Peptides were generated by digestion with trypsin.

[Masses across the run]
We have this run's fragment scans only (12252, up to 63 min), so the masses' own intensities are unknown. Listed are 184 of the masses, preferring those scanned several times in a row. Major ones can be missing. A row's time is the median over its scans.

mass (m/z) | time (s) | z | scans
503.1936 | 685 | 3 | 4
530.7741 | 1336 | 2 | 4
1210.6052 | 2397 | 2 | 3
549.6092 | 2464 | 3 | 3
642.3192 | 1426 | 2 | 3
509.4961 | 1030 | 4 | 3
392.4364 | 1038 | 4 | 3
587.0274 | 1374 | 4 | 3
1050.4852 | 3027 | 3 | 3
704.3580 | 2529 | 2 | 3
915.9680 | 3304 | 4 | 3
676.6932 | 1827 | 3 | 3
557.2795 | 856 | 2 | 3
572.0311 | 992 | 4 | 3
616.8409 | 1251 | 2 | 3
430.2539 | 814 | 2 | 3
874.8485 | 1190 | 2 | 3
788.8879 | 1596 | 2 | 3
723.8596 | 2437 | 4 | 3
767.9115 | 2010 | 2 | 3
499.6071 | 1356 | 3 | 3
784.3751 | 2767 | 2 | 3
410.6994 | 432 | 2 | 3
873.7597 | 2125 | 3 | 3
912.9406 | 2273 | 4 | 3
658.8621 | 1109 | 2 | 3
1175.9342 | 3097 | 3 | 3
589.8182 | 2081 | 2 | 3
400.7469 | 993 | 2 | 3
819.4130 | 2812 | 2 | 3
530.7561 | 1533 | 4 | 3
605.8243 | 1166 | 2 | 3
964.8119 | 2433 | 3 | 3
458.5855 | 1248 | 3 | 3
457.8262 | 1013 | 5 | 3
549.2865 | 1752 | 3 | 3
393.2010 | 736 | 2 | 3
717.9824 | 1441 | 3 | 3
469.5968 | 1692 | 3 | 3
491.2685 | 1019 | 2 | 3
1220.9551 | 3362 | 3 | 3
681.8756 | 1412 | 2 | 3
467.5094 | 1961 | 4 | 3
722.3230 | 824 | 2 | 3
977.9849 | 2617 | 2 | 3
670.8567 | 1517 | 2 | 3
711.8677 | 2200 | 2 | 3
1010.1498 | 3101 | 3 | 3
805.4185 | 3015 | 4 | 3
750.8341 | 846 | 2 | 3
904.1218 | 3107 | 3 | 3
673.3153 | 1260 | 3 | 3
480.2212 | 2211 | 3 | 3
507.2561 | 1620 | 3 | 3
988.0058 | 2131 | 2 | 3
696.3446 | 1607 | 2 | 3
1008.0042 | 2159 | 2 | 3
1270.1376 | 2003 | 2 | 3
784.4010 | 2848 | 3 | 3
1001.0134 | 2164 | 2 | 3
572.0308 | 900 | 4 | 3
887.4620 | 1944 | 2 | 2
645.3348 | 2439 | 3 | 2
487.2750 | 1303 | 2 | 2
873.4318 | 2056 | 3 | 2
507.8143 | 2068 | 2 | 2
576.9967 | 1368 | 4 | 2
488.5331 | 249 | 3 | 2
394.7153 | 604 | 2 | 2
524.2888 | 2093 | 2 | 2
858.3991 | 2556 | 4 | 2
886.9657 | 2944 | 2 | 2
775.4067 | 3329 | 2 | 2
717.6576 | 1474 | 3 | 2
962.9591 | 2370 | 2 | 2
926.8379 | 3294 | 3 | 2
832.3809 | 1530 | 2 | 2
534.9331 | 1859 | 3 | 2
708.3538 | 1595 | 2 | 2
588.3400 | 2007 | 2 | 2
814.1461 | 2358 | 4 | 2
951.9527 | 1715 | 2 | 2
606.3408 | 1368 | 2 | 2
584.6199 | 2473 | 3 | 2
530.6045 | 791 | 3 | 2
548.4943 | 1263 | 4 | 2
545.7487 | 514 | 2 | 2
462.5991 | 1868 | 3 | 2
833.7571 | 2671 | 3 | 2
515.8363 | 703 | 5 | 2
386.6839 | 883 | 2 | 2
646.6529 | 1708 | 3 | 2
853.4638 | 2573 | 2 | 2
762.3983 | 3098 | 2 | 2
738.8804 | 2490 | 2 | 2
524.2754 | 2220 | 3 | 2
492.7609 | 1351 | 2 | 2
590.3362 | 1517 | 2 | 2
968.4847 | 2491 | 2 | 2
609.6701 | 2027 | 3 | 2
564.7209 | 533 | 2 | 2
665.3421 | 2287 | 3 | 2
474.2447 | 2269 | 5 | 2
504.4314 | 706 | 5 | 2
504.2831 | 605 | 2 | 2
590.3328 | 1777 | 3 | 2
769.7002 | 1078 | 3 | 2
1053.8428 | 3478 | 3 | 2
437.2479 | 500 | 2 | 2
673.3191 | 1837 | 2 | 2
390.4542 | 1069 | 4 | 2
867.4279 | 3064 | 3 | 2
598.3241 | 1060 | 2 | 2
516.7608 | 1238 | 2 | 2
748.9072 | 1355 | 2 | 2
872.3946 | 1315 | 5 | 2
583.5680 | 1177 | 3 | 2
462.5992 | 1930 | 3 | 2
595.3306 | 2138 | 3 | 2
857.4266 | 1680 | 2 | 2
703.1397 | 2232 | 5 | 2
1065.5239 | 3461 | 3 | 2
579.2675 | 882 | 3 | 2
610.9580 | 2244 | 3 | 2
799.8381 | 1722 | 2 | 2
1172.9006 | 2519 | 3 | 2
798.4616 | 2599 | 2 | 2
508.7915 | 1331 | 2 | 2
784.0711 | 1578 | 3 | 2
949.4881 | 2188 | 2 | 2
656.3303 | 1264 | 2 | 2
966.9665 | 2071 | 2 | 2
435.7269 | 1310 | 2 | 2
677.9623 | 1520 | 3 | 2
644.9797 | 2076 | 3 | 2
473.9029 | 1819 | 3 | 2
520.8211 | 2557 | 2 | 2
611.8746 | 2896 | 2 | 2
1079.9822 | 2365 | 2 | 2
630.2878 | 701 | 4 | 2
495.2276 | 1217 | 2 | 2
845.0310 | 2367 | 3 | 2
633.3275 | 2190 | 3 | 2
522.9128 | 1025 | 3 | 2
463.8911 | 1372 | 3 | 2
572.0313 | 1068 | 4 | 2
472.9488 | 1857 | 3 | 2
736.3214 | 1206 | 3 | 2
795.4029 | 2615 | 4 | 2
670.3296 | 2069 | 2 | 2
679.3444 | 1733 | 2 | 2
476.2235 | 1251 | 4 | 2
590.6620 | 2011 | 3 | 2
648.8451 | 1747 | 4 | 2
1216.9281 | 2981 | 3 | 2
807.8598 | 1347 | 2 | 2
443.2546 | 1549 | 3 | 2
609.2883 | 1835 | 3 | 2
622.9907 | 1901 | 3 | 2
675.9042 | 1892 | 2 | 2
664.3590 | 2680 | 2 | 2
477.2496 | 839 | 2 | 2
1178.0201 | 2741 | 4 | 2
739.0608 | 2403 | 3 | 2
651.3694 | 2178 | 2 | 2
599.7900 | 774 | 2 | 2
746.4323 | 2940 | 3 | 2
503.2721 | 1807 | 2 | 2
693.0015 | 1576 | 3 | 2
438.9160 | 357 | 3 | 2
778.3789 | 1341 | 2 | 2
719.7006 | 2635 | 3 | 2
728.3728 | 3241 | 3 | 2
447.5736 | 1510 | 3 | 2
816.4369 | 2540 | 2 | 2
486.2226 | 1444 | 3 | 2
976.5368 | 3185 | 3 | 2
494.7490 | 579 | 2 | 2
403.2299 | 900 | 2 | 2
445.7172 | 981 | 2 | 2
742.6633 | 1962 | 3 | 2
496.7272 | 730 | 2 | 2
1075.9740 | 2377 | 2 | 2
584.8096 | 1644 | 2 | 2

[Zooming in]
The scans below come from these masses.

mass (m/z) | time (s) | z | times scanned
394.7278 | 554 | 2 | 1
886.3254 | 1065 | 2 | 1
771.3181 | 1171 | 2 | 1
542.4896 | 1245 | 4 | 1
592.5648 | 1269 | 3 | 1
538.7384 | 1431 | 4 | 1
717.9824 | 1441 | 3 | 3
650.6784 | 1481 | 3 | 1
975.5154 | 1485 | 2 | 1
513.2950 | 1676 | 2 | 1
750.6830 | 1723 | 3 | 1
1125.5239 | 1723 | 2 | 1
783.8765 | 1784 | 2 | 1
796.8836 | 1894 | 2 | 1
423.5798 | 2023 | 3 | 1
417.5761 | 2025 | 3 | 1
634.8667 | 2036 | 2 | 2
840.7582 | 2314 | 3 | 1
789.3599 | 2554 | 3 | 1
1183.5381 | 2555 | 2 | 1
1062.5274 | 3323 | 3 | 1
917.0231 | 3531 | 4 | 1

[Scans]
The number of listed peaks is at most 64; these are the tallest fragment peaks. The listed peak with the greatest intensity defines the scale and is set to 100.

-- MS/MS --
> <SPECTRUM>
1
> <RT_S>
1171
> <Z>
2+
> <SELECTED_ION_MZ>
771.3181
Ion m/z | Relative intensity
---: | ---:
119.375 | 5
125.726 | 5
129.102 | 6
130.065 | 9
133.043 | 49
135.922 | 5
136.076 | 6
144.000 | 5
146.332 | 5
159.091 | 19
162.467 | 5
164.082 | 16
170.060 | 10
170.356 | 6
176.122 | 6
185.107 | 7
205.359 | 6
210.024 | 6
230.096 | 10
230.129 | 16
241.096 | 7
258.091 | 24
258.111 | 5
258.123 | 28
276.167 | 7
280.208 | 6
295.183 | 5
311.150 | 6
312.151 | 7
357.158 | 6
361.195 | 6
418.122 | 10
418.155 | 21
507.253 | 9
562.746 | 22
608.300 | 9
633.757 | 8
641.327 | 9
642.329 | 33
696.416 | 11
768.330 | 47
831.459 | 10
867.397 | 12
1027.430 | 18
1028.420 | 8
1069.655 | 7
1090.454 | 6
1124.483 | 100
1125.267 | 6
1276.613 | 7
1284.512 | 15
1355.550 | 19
Plausible peptides: {"WAC[Carbamidomethyl]PC[Carbamidomethyl]VC[Carbamidomethyl]TGSSTR": 0.99}
Fragment ions:
133.04,C(cam) immonium
159.09,W immonium
230.10,int. C[Carbamidomethyl]P-CO
230.13,a2+
258.09,int. C[Carbamidomethyl]P
258.12,b2+
276.17,y2+
357.16,int. PC[Carbamidomethyl]V
418.12,int. C[Carbamidomethyl]PC[Carbamidomethyl]
418.16,b3+
507.25,y5+
562.75,y10++
608.30,y6+
633.76,y11-H2O++
768.33,y7+
867.40,y8+
1027.43,y9+
1124.48,y10+
1284.51,y11+
1355.55,y12+

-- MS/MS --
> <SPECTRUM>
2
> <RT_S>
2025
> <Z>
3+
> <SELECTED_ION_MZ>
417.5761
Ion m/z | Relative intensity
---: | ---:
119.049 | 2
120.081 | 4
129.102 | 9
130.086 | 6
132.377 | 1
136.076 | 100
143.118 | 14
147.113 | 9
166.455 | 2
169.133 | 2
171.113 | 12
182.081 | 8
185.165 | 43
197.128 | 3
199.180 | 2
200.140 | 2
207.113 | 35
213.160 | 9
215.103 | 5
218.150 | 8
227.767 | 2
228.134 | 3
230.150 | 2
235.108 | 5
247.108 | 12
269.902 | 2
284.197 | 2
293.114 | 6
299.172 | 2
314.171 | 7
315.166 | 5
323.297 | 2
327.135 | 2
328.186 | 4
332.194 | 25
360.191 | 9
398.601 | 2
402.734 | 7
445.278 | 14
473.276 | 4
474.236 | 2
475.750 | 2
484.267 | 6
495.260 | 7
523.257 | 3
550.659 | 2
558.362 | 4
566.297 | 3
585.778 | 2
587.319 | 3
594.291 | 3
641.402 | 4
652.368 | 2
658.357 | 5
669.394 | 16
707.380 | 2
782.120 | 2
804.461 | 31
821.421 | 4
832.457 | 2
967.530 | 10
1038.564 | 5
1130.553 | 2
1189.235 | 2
Plausible peptides: {"LVAYYT[Dehydrated]LINAK": 0.90}
Fragment ions:
129.10,y1-H2O+
130.09,y1-NH3+
136.08,Y immonium
143.12,int. VA-CO
147.11,y1+
169.13,int. T[Dehydrated]L-CO
171.11,int. VA
185.17,a2+
197.13,int. T[Dehydrated]L
200.14,y2-H2O+
207.11,int. AY-CO
213.16,b2+
218.15,y2+
228.13,int. IN
235.11,int. AY
247.11,int. YT[Dehydrated]
284.20,b3+
299.17,int. INA
315.17,y3-NH3+
327.14,int. YY
332.19,y3+
360.19,int. YT[Dehydrated]L
402.73,y7++
445.28,y4+
473.28,int. YT[Dehydrated]LI
475.75,y8-NH3++
484.27,y8++
523.26,int. YYT[Dehydrated]L
558.36,y5+
641.40,y6+
804.46,y7+
967.53,y8+
1038.56,y9+

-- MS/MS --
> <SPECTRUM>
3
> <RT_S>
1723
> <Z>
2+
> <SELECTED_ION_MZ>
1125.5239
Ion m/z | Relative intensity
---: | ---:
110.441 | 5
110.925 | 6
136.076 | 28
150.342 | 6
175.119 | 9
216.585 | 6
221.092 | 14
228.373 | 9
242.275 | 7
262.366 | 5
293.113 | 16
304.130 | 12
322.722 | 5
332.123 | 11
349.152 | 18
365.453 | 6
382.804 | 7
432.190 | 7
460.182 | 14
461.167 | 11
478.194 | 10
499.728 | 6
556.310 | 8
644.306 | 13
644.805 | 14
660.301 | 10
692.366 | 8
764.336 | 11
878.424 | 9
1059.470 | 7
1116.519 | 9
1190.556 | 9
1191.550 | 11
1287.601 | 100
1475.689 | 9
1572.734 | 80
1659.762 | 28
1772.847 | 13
Plausible peptides: {"QGYELSPSTPPSELSVQC[Carbamidomethyl]DR": 0.90}
Fragment ions:
136.08,Y immonium
175.12,y1+
221.09,int. GY
293.11,int. YE
332.12,b3-NH3+
349.15,b3+
460.18,b4-H2O+
461.17,b4-NH3+
478.19,b4+
644.31,y11++
644.81,y11++ isotope
660.30,b6-H2O+
764.34,y6+
878.42,y16-NH3++
1116.52,prec-H2O++
1190.56,y10+
1191.55,y10+ isotope
1287.60,y11+
1475.69,y13+
1572.73,y14+
1659.76,y15+
1772.85,y16+

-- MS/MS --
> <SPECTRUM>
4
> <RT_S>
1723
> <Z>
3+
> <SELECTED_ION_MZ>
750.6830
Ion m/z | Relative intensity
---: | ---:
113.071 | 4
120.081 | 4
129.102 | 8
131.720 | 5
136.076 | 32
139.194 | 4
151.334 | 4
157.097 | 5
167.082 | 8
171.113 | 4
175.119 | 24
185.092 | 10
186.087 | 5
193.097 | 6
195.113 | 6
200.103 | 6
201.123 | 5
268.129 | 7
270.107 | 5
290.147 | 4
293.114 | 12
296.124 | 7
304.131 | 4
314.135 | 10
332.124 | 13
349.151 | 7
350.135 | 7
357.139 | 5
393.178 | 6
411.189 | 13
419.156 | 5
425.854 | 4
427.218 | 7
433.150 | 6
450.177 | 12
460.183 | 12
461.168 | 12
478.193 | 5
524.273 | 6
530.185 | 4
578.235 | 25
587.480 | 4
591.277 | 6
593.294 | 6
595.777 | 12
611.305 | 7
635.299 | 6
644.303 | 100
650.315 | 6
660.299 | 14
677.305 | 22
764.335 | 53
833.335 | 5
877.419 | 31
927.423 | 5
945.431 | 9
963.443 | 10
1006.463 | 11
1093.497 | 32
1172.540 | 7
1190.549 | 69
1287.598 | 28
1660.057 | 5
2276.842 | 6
The same neutral mass as scan 3, at another charge and at about the same time. Recurring here: that scan's b3+, b4+, y1+, y6+, y10+, y11+ and y11++.
Plausible peptides: {"QGYELSPSTPPSELSVQC[Carbamidomethyl]DR": 0.99}
Fragment ions:
136.08,Y immonium
157.10,int. SP-CO
167.08,int. SP-H2O
175.12,y1+
185.09,int. SP
186.09,b2+
195.11,int. PP
201.12,int. LS
290.15,y2+
293.11,int. YE
296.12,int. PSE-H2O
314.14,int. PSE
332.12,b3-NH3+
349.15,b3+
350.14,int. GYE
411.19,int. PPSE
427.22,int. ELSP
433.15,y3-NH3+
450.18,y3+
460.18,b4-H2O+
461.17,b4-NH3+
478.19,b4+
524.27,int. PPSEL
578.24,y4+
591.28,b5+
595.78,y10++
611.31,int. PPSELS
635.30,y11-H2O++
644.30,y11++
660.30,b6-H2O+
677.31,y5+
764.34,y6+
877.42,y7+
945.43,b9-H2O+
963.44,b9+
1006.46,y8+
1093.50,y9+
1172.54,y10-H2O+
1190.55,y10+
1287.60,y11+

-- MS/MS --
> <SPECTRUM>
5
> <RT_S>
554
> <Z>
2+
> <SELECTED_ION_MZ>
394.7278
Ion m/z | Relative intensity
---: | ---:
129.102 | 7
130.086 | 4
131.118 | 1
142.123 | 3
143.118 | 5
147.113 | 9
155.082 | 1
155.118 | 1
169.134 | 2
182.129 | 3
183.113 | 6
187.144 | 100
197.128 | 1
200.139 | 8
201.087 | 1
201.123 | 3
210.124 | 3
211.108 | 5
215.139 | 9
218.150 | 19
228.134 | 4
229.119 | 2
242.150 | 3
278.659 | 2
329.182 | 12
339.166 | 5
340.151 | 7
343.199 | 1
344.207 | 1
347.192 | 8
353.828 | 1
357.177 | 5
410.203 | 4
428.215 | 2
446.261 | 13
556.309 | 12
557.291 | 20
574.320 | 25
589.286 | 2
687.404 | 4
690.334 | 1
Plausible peptides: {"TLQVEAK": 0.95}
Fragment ions:
129.10,y1-H2O+
130.09,y1-NH3+
147.11,y1+
187.14,a2+
197.13,b2-H2O+
200.14,y2-H2O+
201.09,int. EA
201.12,y2-NH3+
211.11,int. VE-H2O
215.14,b2+
218.15,y2+
228.13,int. QV
229.12,int. VE
242.15,int. LQ
278.66,y5-H2O++
329.18,y3-H2O+
339.17,int. QVE-H2O
343.20,b3+
344.21,y6++
347.19,y3+
357.18,int. QVE
428.22,int. QVEA
446.26,y4+
556.31,y5-H2O+
557.29,y5-NH3+
574.32,y5+
687.40,y6+

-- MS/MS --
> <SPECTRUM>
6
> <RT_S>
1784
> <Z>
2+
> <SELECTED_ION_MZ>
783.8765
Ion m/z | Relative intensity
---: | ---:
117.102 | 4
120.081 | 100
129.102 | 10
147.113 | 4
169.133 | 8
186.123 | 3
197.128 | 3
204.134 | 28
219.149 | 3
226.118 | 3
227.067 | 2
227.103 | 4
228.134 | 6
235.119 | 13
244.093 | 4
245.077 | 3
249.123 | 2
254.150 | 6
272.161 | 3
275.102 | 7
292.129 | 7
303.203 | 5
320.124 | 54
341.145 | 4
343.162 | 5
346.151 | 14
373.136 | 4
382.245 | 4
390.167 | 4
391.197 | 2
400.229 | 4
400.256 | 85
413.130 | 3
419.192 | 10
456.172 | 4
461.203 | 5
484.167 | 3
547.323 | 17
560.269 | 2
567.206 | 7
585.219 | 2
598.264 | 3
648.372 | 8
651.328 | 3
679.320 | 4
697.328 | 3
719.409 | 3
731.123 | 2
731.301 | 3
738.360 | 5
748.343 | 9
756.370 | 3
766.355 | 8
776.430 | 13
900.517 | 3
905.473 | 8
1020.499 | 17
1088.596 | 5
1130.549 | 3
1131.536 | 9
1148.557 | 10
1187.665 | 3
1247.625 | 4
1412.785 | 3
Plausible peptides: {"DGFVQDEGATFPVGK": 0.99}
Fragment ions:
120.08,F immonium
129.10,y1-H2O+
147.11,y1+
169.13,int. PV-CO
186.12,y2-H2O+
197.13,int. PV
204.13,y2+
227.07,int. DE-H2O
228.13,int. VQ
244.09,int. QD
245.08,int. DE
249.12,int. TF
254.15,int. PVG
292.13,a3+
303.20,y3+
320.12,b3+
343.16,int. VQD
373.14,int. QDE
382.25,y4-H2O+
391.20,a4+
400.26,y4+
419.19,b4+
547.32,y5+
648.37,y6+
719.41,y7+
776.43,y8+
905.47,y9+
1020.50,y10+
1130.55,y11-H2O+
1131.54,y11-NH3+
1148.56,y11+
1247.63,y12+

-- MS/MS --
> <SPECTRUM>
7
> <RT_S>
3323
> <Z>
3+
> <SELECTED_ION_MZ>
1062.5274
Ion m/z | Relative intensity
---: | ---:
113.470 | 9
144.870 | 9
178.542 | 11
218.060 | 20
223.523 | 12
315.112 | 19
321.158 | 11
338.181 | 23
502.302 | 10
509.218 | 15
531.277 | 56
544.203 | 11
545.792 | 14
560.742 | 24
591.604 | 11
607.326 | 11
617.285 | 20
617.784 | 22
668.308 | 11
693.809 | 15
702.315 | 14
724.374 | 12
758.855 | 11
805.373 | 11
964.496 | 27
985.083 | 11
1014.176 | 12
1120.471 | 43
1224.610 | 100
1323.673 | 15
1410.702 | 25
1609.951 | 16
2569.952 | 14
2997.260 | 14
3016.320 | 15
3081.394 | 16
Plausible peptides: {"C[Carbamidomethyl]GPPPPIDNGDITSLLQSVYPPGMIVEYR": 0.90}
Fragment ions:
218.06,b2+
315.11,b3+
321.16,y2-NH3+
338.18,y2+
502.30,int. PPPPI
509.22,b5+
531.28,y9++
964.50,y8+
1120.47,b11+
1224.61,y10+
1323.67,y11+
1410.70,y12+

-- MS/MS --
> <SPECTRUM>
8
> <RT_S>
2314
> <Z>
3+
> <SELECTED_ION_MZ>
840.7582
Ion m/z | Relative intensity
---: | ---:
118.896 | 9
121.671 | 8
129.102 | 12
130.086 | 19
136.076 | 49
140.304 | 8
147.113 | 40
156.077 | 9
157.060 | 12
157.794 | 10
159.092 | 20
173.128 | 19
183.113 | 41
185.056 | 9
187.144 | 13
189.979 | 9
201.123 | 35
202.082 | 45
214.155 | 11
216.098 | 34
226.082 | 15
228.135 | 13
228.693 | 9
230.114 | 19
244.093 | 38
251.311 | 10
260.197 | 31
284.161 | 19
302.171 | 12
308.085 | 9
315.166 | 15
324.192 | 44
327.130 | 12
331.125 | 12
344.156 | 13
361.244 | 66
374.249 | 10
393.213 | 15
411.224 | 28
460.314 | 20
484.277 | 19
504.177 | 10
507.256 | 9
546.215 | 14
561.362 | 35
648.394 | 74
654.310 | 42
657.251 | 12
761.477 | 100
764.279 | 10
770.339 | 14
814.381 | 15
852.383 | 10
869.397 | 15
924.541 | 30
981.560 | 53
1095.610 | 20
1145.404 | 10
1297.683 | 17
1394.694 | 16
Plausible peptides: {"[Gln->pyro-Glu]-QVLSNENTQLNSNNGYLSTVTIK": 0.99}
Fragment ions:
129.10,y1-H2O+
130.09,y1-NH3+
136.08,Y immonium
147.11,y1+
173.13,int. LS-CO
183.11,a2+
201.12,int. LS
202.08,int. SN
216.10,int. NT
226.08,int. NE-H2O
228.14,int. LN
230.11,int. TQ
244.09,int. NE
260.20,y2+
284.16,int. LST-H2O
302.17,int. LST
315.17,int. LSN
324.19,b3+
331.13,int. SNE
344.16,int. NTQ
361.24,y3+
393.21,b4-H2O+
411.22,b4+
460.31,y4+
507.26,b5-H2O+
561.36,y5+
648.39,y6+
654.31,b6+
761.48,y7+
869.40,b8+
924.54,y8+
981.56,y9+
1095.61,y10+

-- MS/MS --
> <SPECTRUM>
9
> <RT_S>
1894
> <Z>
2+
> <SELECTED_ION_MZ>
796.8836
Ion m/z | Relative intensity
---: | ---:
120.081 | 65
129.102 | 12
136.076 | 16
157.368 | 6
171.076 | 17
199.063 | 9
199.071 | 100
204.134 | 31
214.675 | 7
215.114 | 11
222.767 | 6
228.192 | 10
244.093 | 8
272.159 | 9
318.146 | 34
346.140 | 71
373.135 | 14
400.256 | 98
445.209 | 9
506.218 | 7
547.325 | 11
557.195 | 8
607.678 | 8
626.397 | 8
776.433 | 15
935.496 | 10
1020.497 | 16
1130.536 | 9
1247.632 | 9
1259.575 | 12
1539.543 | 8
Compared with scan 6, the neutral mass is about 26.01 Da heavier. Recurring here: that scan's y2+, y4+, y5+, y8+, y10+ and y12+. Shifted by that mass: scan 6's b3+ to 346.14, b4+ to 445.21.
Plausible peptides: {"[Delta:H(2)C(2)]-DGFVQDEGATFPVGK": 0.85, "other": 0.15}
Fragment ions:
120.08,F immonium
129.10,y1-H2O+
171.08,a2+
199.07,b2+
204.13,y2+
244.09,int. QD
318.15,a3+
346.14,b3+
373.14,int. QDE
400.26,y4+
445.21,b4+
547.33,y5+
776.43,y8+
1020.50,y10+
1247.63,y12+

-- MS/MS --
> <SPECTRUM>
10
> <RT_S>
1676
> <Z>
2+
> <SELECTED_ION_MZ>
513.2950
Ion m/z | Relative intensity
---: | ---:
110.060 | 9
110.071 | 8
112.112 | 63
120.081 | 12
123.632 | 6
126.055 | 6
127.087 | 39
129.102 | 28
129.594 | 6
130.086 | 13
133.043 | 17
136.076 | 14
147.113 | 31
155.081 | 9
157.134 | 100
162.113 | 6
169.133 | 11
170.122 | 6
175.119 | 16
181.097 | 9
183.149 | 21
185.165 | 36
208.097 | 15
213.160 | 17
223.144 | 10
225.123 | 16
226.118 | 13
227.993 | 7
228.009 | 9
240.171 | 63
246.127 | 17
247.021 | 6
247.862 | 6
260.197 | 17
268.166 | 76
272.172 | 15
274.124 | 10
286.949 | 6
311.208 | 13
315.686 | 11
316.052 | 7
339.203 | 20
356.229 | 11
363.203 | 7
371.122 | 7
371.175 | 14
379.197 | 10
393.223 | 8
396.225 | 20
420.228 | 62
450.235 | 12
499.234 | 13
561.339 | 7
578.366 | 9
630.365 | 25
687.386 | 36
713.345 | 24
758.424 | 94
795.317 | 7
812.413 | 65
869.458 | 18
Plausible peptides: {"[Delta:H(2)C(2)]-IQAGPIC[Carbamidomethyl]IK": 0.90}
Fragment ions:
112.11,a1+
127.09,int. GP-CO
129.10,y1-H2O+
130.09,y1-NH3+
133.04,C(cam) immonium
147.11,y1+
155.08,int. GP
226.12,int. AGP
240.17,a2+
246.13,int. IC[Carbamidomethyl]-CO
260.20,y2+
268.17,b2+
274.12,int. IC[Carbamidomethyl]
311.21,a3+
315.69,y5++
339.20,b3+
371.18,int. PIC[Carbamidomethyl]
379.20,b4-NH3+
396.23,b4+
420.23,y3+
630.37,y5+
687.39,y6+
758.42,y7+
869.46,y8-NH3+

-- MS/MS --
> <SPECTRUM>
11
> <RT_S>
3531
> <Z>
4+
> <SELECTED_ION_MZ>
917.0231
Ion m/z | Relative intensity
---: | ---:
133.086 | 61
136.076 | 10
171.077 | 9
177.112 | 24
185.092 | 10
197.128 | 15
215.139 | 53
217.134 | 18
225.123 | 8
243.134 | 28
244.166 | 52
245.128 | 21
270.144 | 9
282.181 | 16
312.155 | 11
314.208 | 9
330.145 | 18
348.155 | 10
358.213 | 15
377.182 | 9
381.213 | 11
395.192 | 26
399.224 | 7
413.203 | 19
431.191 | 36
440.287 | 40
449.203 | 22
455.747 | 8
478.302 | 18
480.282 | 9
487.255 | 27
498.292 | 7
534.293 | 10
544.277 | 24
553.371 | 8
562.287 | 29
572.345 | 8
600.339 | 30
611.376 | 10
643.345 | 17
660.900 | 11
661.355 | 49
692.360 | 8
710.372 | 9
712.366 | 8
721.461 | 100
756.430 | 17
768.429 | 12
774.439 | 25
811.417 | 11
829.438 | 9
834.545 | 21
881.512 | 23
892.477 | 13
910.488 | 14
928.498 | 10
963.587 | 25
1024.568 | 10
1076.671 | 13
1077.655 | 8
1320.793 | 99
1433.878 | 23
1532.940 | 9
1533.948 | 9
Plausible peptides: {"EISTPSITVLGSSISVPSYTLVLPFLELPALPVPK": 0.90}
Fragment ions:
136.08,Y immonium
185.09,int. PS
197.13,int. VP
215.14,a2+
217.13,int. PF-CO
225.12,b2-H2O+
243.13,b2+
244.17,y2+
245.13,int. PF
282.18,int. LPA
312.16,b3-H2O+
314.21,int. ITV
330.15,int. PSY-H2O
348.16,int. PSY
358.21,int. LPF
399.22,int. ISTP
413.20,b4-H2O+
440.29,y4+
449.20,int. PSYT
478.30,int. PALPV
487.26,int. PFLE
498.29,int. PSITV
553.37,y5+
562.29,int. PSYTL
600.34,int. PFLEL
611.38,int. PSITVL
660.90,y12++
661.36,int. PSYTLV
710.37,b7-H2O+
721.46,y7+
811.42,b8-H2O+
829.44,b8+
834.55,y8+
910.49,b9-H2O+
928.50,b9+
963.59,y9+
1076.67,y10+
1320.79,y12+
1433.88,y13+
1532.94,y14+
1533.95,y14+ isotope

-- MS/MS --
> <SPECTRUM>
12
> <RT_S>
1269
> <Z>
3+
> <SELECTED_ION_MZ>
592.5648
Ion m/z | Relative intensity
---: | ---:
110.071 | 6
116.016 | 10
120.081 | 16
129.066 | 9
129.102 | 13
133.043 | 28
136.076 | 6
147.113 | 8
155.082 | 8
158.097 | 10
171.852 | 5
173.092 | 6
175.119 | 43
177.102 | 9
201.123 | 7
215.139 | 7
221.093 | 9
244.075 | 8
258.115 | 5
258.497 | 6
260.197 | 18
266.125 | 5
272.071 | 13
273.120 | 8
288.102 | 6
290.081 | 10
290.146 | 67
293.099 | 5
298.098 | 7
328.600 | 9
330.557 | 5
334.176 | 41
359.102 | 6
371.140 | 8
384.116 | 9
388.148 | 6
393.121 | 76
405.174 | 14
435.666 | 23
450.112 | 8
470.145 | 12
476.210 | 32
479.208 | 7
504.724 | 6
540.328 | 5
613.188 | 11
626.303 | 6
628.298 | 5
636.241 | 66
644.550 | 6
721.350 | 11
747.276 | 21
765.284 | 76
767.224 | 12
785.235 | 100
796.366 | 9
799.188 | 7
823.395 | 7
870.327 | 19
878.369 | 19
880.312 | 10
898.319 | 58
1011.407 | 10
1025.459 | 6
Plausible peptides: unidentified

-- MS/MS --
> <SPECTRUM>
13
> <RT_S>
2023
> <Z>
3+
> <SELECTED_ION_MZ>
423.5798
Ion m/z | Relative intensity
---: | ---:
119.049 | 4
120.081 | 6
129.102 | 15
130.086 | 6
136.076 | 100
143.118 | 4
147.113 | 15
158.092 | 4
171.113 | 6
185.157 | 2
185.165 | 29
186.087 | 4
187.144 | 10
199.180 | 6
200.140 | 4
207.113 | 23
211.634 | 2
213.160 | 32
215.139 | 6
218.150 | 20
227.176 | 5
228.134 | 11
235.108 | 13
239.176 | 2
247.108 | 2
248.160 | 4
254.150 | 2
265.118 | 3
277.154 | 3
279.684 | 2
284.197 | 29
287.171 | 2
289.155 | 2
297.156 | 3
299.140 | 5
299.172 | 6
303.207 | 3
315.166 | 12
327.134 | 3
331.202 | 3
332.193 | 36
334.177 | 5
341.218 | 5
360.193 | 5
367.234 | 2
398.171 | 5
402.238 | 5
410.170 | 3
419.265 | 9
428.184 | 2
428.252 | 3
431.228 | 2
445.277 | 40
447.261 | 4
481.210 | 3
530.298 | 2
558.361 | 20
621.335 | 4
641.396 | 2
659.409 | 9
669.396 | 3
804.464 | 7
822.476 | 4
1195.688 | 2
Relative to scan 2, the neutral mass is about 18.01 Da heavier. Shared peaks include that scan's b2+, b3+, y1+, y2+, y3+, y4+ and y5+. Moved by the same mass: that scan's y6+ to 659.41, y7+ to 822.48.
Plausible peptides: {"LVAYYTLINAK": 0.99}
Fragment ions:
129.10,y1-H2O+
130.09,y1-NH3+
136.08,Y immonium
143.12,int. VA-CO
147.11,y1+
158.09,int. NA-CO
171.11,int. VA
185.17,a2+
186.09,int. NA
187.14,int. TL-CO
199.18,int. LI-CO
200.14,y2-H2O+
207.11,int. AY-CO
213.16,b2+
215.14,int. TL
218.15,y2+
227.18,int. LI
228.13,int. IN
235.11,int. AY
247.11,int. YT-H2O
265.12,int. YT
279.68,y5++
284.20,b3+
299.14,int. YY-CO
299.17,int. INA
315.17,y3-NH3+
327.13,int. YY
332.19,y3+
334.18,int. VAY
341.22,int. LIN
398.17,int. AYY
410.17,int. YYT-H2O
419.27,a4+
428.18,int. YYT
428.25,y4-NH3+
445.28,y4+
447.26,b4+
558.36,y5+
641.40,y6-H2O+
659.41,y6+
804.46,y7-H2O+
822.48,y7+

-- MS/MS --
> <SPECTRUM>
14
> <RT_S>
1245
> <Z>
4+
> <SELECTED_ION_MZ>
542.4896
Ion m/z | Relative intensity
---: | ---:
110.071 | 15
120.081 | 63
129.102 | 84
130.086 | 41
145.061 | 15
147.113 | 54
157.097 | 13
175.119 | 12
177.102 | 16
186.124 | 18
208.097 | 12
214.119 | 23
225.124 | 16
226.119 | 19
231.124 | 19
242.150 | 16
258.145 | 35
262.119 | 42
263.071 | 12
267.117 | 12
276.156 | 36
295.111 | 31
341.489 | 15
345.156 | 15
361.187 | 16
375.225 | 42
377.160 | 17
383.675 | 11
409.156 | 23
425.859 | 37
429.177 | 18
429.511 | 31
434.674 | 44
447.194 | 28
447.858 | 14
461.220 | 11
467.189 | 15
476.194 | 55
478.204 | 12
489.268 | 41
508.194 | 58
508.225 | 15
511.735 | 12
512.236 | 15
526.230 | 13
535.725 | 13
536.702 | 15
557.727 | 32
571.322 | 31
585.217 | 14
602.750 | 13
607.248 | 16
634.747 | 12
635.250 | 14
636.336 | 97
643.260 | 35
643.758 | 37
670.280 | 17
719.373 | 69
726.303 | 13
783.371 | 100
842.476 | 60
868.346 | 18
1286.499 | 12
Plausible peptides: {"DDKHEQDM[Oxidation]VNGVM[Oxidation]FNVEK": 0.99}
Fragment ions:
110.07,H immonium
120.08,F immonium
129.10,y1-H2O+
130.09,y1-NH3+
147.11,y1+
157.10,int. GV
186.12,int. VN-CO
214.12,int. VN
258.15,y2-H2O+
262.12,int. FN
263.07,int. DM[Oxidation]
267.12,int. M[Oxidation]F-CO
276.16,y2+
295.11,int. M[Oxidation]F
361.19,int. FNV
375.23,y3+
377.16,b6++
383.68,y6-NH3++
409.16,int. M[Oxidation]FN
429.18,b11+++
434.67,b7++
478.20,b4-H2O+
489.27,y4+
508.19,b8++
508.23,int. VM[Oxidation]FN
557.73,b9++
607.25,b5-H2O+
634.75,b11-NH3++
635.25,b11-NH3++ isotope
636.34,y5+
643.26,b11++
643.76,b11++ isotope
719.37,y6-CH4SO+
783.37,y6+
868.35,b7+

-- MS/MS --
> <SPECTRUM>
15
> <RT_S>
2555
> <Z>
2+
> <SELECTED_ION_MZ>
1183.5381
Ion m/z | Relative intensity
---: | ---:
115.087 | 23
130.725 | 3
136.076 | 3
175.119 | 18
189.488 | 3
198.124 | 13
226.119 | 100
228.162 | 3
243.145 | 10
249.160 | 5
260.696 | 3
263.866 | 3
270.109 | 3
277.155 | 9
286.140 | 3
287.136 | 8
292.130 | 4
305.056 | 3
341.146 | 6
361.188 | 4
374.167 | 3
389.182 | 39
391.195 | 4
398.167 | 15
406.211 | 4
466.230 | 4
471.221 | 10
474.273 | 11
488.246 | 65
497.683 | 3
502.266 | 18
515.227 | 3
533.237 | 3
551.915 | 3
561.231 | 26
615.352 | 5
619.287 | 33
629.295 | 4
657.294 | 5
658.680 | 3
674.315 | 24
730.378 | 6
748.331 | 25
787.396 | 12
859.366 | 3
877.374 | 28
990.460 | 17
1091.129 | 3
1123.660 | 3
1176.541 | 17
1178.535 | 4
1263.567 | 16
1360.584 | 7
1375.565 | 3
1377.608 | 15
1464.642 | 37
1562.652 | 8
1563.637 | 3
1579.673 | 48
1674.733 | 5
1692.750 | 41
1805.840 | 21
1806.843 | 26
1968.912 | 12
Plausible peptides: {"GDPQYLLDSNSWIEEMPSER": 0.99}
Fragment ions:
136.08,Y immonium
175.12,y1+
198.12,int. PQ-CO
226.12,int. PQ
249.16,int. YL-CO
270.11,b3+
277.16,int. YL
287.14,y2-NH3+
292.13,int. QY
341.15,int. DPQ
374.17,y3-NH3+
389.18,int. PQY
391.20,y3+
398.17,b4+
471.22,y4-NH3+
488.25,y4+
502.27,int. PQYL
533.24,a5+
561.23,b5+
615.35,int. PQYLL
619.29,y5+
657.29,b6-NH3+
674.32,b6+
730.38,int. PQYLLD
748.33,y6+
787.40,b7+
859.37,y7-H2O+
877.37,y7+
990.46,y8+
1176.54,y9+
1263.57,y10+
1360.58,y11-NH3+
1377.61,y11+
1464.64,y12+
1562.65,y13-NH3+
1579.67,y13+
1674.73,y14-H2O+
1692.75,y14+
1805.84,y15+
1806.84,y15+ isotope
1968.91,y16+

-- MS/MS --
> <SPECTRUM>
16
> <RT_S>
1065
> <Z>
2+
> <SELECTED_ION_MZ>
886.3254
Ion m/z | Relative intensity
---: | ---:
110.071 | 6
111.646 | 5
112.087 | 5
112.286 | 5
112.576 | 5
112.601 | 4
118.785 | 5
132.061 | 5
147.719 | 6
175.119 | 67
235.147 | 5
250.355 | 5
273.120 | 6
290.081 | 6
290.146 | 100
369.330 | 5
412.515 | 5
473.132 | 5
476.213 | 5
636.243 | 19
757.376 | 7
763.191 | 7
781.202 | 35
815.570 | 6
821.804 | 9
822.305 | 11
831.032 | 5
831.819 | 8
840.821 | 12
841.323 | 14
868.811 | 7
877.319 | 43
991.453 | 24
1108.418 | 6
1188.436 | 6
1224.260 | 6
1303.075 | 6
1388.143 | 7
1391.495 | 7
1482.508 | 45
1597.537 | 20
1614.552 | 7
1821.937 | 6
Plausible peptides: {"EC[Carbamidomethyl]C[Carbamidomethyl]HGDLLEC[Carbamidomethyl]ADDR plus a sodium ion in place of a proton (+21.982 Da), site not determined": 0.90}
Fragment ions:
110.07,H immonium
112.09,R-NH3 immonium
175.12,y1+
273.12,y2-NH3+
290.08,b2+
290.15,y2+
476.21,y4+
636.24,y5+
763.19,b6-H2O+
781.20,b6+
821.80,y13++
822.31,y13++ isotope
877.32,prec-H2O++
991.45,y8+
1482.51,b12+
1597.54,b13+

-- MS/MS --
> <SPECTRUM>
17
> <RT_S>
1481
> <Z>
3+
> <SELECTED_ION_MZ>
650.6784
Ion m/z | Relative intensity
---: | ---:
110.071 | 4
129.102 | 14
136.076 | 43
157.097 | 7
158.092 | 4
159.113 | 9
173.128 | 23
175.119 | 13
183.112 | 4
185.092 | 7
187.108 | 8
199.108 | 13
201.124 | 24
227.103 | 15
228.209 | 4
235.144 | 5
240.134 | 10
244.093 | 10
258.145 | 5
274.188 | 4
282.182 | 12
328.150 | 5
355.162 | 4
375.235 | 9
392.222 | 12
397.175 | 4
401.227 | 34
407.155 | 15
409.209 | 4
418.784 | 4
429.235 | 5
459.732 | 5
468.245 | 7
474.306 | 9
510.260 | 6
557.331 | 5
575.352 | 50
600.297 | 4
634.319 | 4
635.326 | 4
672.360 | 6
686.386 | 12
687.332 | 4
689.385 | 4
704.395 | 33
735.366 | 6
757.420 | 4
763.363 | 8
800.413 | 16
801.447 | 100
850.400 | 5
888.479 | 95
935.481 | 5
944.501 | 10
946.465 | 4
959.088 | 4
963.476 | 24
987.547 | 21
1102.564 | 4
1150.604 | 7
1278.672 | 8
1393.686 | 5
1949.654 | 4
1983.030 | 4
Plausible peptides: {"LSVEKDQYVSPETVTVR": 0.99}
Fragment ions:
136.08,Y immonium
157.10,int. SP-CO
158.09,y1-NH3+
159.11,int. SV-CO
173.13,a2+
175.12,y1+
183.11,b2-H2O+
185.09,int. SP
187.11,int. SV
199.11,int. PE-CO
201.12,b2+
227.10,int. PE
240.13,int. EK-H2O
244.09,int. DQ
258.15,int. EK
274.19,y2+
282.18,b3-H2O+
328.15,int. PET
375.24,y3+
392.22,y7-H2O++
401.23,y7++
407.16,int. DQY
429.24,b4+
474.31,y4+
557.33,b5+
575.35,y5+
672.36,b6+
686.39,y6-H2O+
704.40,y6+
800.41,b7+
801.45,y7+
888.48,y8+
935.48,a8+
963.48,b8+
987.55,y9+
1150.60,y10+
1278.67,y11+
1393.69,y12+

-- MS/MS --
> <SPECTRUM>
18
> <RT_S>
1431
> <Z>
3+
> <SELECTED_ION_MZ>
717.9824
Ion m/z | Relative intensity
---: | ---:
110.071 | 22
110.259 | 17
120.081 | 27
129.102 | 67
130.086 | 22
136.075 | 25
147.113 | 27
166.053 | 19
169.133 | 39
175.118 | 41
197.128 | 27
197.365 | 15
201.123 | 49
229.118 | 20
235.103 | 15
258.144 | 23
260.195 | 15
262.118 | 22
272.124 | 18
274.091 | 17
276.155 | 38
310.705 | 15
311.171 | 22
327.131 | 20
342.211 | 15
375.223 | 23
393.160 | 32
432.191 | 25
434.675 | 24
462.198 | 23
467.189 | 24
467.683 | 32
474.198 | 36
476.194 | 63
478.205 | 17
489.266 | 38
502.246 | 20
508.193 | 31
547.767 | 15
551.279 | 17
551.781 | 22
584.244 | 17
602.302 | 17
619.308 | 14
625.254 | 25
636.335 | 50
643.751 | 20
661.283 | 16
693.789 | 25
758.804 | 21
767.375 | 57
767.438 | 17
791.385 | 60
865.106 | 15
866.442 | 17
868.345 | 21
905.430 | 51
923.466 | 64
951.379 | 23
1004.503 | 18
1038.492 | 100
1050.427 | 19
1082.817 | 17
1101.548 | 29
Against scan 14, the neutral mass is about 15.00 Da lighter. Shared peaks include that scan's b7+, b7++, b8++, y1+, y2+, y3+, y4+ and y5+.
Plausible peptides: {"DDKHEQDM[Oxidation]VN[Deamidated]GVMFNVEK": 0.99}
Fragment ions:
110.07,H immonium
120.08,F immonium
129.10,y1-H2O+
130.09,y1-NH3+
147.11,y1+
258.14,y2-H2O+
272.12,int. VN[Deamidated]G
276.16,y2+
375.22,y3+
393.16,int. MFN
434.68,b7++
478.21,b4-H2O+
489.27,y4+
508.19,b8++
619.31,y5-NH3+
625.25,b5+
636.34,y5+
643.75,b11++
758.80,b13++
767.38,y6+
866.44,y7+
868.35,b7+
923.47,y8+
951.38,b8-CH4SO+
1038.49,y9+

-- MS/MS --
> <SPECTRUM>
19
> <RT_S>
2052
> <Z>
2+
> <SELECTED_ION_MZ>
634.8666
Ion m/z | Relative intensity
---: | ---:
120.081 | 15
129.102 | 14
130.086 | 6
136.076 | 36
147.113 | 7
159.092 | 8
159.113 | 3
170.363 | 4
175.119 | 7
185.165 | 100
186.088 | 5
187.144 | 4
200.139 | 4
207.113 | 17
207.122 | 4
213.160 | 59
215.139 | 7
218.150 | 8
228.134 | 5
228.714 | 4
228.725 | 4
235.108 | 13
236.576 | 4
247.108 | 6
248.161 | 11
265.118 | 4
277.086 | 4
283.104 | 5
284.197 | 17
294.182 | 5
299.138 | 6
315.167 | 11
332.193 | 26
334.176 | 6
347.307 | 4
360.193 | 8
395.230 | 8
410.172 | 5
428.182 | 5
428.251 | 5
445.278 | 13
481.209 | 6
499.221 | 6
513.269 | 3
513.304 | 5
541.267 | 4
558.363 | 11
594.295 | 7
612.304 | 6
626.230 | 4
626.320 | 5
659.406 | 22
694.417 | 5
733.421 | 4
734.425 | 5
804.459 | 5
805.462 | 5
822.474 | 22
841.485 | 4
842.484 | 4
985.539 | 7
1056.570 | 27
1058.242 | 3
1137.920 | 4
The same neutral mass as scan 13, in a different charge state and at about the same time. The peaks in common include scan 13's b3+, y1+, y2+, y3+, y4+, y5+, y6+ and y7+.
Plausible peptides: {"LVAYYTLINAK": 0.99}
Fragment ions:
129.10,y1-H2O+
130.09,y1-NH3+
136.08,Y immonium
147.11,y1+
185.17,a2+
186.09,int. NA
187.14,int. TL-CO
200.14,y2-H2O+
207.11,int. AY-CO
213.16,b2+
215.14,int. TL
218.15,y2+
228.13,int. IN
235.11,int. AY
247.11,int. YT-H2O
265.12,int. YT
284.20,b3+
315.17,y3-NH3+
332.19,y3+
334.18,int. VAY
410.17,int. YYT-H2O
428.18,int. YYT
428.25,y4-NH3+
445.28,y4+
499.22,int. AYYT
541.27,int. YYTL
558.36,y5+
659.41,y6+
804.46,y7-H2O+
822.47,y7+
985.54,y8+
1056.57,y9+

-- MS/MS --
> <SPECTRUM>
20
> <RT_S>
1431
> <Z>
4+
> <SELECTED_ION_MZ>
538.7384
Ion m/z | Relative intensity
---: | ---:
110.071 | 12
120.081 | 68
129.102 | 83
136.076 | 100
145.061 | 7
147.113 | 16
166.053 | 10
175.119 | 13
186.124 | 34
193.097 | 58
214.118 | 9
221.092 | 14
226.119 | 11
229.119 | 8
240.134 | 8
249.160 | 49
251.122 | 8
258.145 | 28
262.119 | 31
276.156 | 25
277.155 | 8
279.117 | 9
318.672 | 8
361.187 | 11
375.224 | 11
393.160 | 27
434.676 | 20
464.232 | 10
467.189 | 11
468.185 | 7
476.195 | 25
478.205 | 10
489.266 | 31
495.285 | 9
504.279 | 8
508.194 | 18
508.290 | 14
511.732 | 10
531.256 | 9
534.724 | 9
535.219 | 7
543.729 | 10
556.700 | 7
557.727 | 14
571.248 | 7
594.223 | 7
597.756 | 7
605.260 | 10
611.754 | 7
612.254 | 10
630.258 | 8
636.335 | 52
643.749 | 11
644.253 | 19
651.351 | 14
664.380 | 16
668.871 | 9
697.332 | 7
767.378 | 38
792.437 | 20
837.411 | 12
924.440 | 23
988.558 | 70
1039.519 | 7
The same neutral mass as scan 18, at another charge and at about the same time. Recurring here: scan 18's b8++, b11++, y1+, y2+, y3+, y4+, y5+ and y6+.
Plausible peptides: {"DDKHEQDM[Oxidation]VN[Deamidated]GVMFNVEK": 0.90}
Fragment ions:
110.07,H immonium
120.08,F immonium
129.10,y1-H2O+
147.11,y1+
258.15,y2-H2O+
276.16,y2+
318.67,y5++
361.19,int. FNV
375.22,y3+
393.16,int. MFN
434.68,b7++
478.21,b4-H2O+
489.27,y4+
508.19,b8++
557.73,b9++
636.34,y5+
643.75,b11++
767.38,y6+

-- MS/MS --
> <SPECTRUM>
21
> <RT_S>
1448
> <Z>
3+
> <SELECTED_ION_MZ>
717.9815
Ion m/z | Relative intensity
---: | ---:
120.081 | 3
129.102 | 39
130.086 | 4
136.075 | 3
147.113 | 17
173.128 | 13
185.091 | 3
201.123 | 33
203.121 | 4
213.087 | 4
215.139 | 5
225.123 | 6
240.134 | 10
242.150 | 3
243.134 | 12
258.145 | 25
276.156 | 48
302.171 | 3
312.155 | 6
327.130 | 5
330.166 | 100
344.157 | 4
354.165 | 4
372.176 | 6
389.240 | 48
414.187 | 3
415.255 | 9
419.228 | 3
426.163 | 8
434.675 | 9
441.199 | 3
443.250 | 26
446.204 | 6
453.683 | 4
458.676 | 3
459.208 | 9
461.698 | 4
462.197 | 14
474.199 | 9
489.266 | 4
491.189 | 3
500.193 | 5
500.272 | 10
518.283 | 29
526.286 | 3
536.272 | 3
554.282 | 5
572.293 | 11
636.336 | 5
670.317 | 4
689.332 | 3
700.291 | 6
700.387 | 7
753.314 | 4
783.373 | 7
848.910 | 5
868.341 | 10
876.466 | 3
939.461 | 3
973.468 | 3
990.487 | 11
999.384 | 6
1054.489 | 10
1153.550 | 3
Same neutral mass as scan 20, in a different charge state and at about the same time. A modification may sit on another residue here, which would move the fragments between the two sites. Recurring here: that scan's b7++, y1+, y2+, y4+ and y5+.
Plausible peptides: {"DDKHEQDMVN[Deamidated]GVM[Oxidation]FNVEK": 0.90}
Fragment ions:
120.08,F immonium
129.10,y1-H2O+
130.09,y1-NH3+
147.11,y1+
258.15,y2-H2O+
276.16,y2+
426.16,b7-NH3++
434.68,b7++
474.20,int. QDMV
489.27,y4+
491.19,b8-H2O++
500.19,b8++
636.34,y5+
753.31,b6+
783.37,y6+
868.34,b7+
939.46,y8+
990.49,y9-CH4SO+
999.38,b8+
1054.49,y9+
1153.55,y10+

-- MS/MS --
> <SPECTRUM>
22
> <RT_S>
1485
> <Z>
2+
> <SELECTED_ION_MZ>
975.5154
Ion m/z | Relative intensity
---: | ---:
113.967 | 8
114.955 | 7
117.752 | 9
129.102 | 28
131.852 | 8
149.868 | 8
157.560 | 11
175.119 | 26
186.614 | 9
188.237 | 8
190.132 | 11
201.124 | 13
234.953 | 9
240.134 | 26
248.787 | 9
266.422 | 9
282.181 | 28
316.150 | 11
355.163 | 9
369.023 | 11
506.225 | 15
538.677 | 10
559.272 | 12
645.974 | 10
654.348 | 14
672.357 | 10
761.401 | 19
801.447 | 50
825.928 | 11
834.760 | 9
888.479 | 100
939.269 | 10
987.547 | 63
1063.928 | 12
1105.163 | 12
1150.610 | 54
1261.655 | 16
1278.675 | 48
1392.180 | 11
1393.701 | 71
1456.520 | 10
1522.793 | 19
The same neutral mass as scan 17, at another charge and at about the same time. Shared peaks include scan 17's b6+, y1+, y7+, y8+, y9+, y10+, y11+ and y12+.
Plausible peptides: {"LSVEKDQYVSPETVTVR": 0.99}
Fragment ions:
175.12,y1+
201.12,b2+
282.18,b3-H2O+
316.15,int. SVE
506.23,int. DQYV
654.35,b6-H2O+
672.36,b6+
761.40,y13++
801.45,y7+
825.93,y14++
888.48,y8+
987.55,y9+
1150.61,y10+
1261.66,y11-NH3+
1278.68,y11+
1393.70,y12+

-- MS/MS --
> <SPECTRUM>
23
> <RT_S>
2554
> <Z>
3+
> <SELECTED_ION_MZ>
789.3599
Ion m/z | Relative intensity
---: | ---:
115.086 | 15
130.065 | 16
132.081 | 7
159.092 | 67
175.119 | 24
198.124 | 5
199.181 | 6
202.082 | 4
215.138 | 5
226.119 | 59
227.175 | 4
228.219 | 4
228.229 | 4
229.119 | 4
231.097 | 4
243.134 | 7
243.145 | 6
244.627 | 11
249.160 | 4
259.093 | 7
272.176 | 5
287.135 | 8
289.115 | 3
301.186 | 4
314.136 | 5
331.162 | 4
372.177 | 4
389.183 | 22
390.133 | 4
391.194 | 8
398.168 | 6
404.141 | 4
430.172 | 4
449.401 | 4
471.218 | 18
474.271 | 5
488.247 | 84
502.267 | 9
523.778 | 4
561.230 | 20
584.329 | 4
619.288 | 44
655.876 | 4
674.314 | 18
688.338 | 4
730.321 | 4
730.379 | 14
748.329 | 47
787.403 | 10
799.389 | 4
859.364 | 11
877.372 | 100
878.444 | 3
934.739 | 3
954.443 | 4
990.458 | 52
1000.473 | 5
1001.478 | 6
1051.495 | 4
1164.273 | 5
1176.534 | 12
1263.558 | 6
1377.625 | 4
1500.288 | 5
Same neutral mass as scan 15, in a different charge state and at about the same time. The peaks in common include that scan's y3+, y4+, y5+, y6+, y7+, y8+, y9+ and y10+.
Plausible peptides: {"GDPQYLLDSNSWIEEMPSER": 0.99}
Fragment ions:
159.09,W immonium
175.12,y1+
198.12,int. PQ-CO
199.18,int. LL-CO
202.08,int. SN
215.14,int. IE-CO
226.12,int. PQ
227.18,int. LL
229.12,int. LD
231.10,int. EE-CO
243.13,int. IE
244.63,y4++
259.09,int. EE
287.14,y2-NH3+
289.12,int. SNS
314.14,int. PSE
372.18,int. IEE
389.18,int. PQY
390.13,int. EEM
391.19,y3+
398.17,b4+
404.14,int. DSNS
471.22,y4-NH3+
488.25,y4+
502.27,int. PQYL
561.23,b5+
619.29,y5+
674.31,b6+
730.32,y6-H2O+
730.38,int. PQYLLD
748.33,y6+
787.40,b7+
859.36,y7-H2O+
877.37,y7+
990.46,y8+
1176.53,y9+
1263.56,y10+

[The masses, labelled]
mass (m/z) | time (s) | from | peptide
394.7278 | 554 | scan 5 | TLQVEAK
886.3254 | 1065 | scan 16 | EC[Carbamidomethyl]C[Carbamidomethyl]HGDLLEC[Carbamidomethyl]ADDR, carrying a sodium ion in place of a proton (+21.982 Da) at an undetermined site
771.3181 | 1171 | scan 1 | WAC[Carbamidomethyl]PC[Carbamidomethyl]VC[Carbamidomethyl]TGSSTR
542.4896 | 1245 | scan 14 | DDKHEQDM[Oxidation]VNGVM[Oxidation]FNVEK
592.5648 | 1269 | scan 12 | no label
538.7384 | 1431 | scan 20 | DDKHEQDM[Oxidation]VN[Deamidated]GVMFNVEK
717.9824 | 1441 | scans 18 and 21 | DDKHEQDM[Oxidation]VN[Deamidated]GVMFNVEK
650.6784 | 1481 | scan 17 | LSVEKDQYVSPETVTVR
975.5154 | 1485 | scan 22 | LSVEKDQYVSPETVTVR
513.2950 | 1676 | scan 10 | [Delta:H(2)C(2)]-IQAGPIC[Carbamidomethyl]IK
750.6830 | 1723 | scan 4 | QGYELSPSTPPSELSVQC[Carbamidomethyl]DR
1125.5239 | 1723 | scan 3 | QGYELSPSTPPSELSVQC[Carbamidomethyl]DR
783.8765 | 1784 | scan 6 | DGFVQDEGATFPVGK
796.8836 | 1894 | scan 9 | [Delta:H(2)C(2)]-DGFVQDEGATFPVGK
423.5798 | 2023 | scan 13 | LVAYYTLINAK
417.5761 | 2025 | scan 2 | LVAYYT[Dehydrated]LINAK
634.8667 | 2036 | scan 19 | LVAYYTLINAK
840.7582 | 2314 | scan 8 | [Gln->pyro-Glu]-QVLSNENTQLNSNNGYLSTVTIK
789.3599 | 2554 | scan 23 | GDPQYLLDSNSWIEEMPSER
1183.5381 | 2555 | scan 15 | GDPQYLLDSNSWIEEMPSER
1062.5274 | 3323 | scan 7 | C[Carbamidomethyl]GPPPPIDNGDITSLLQSVYPPGMIVEYR
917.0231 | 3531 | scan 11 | EISTPSITVLGSSISVPSYTLVLPFLELPALPVPK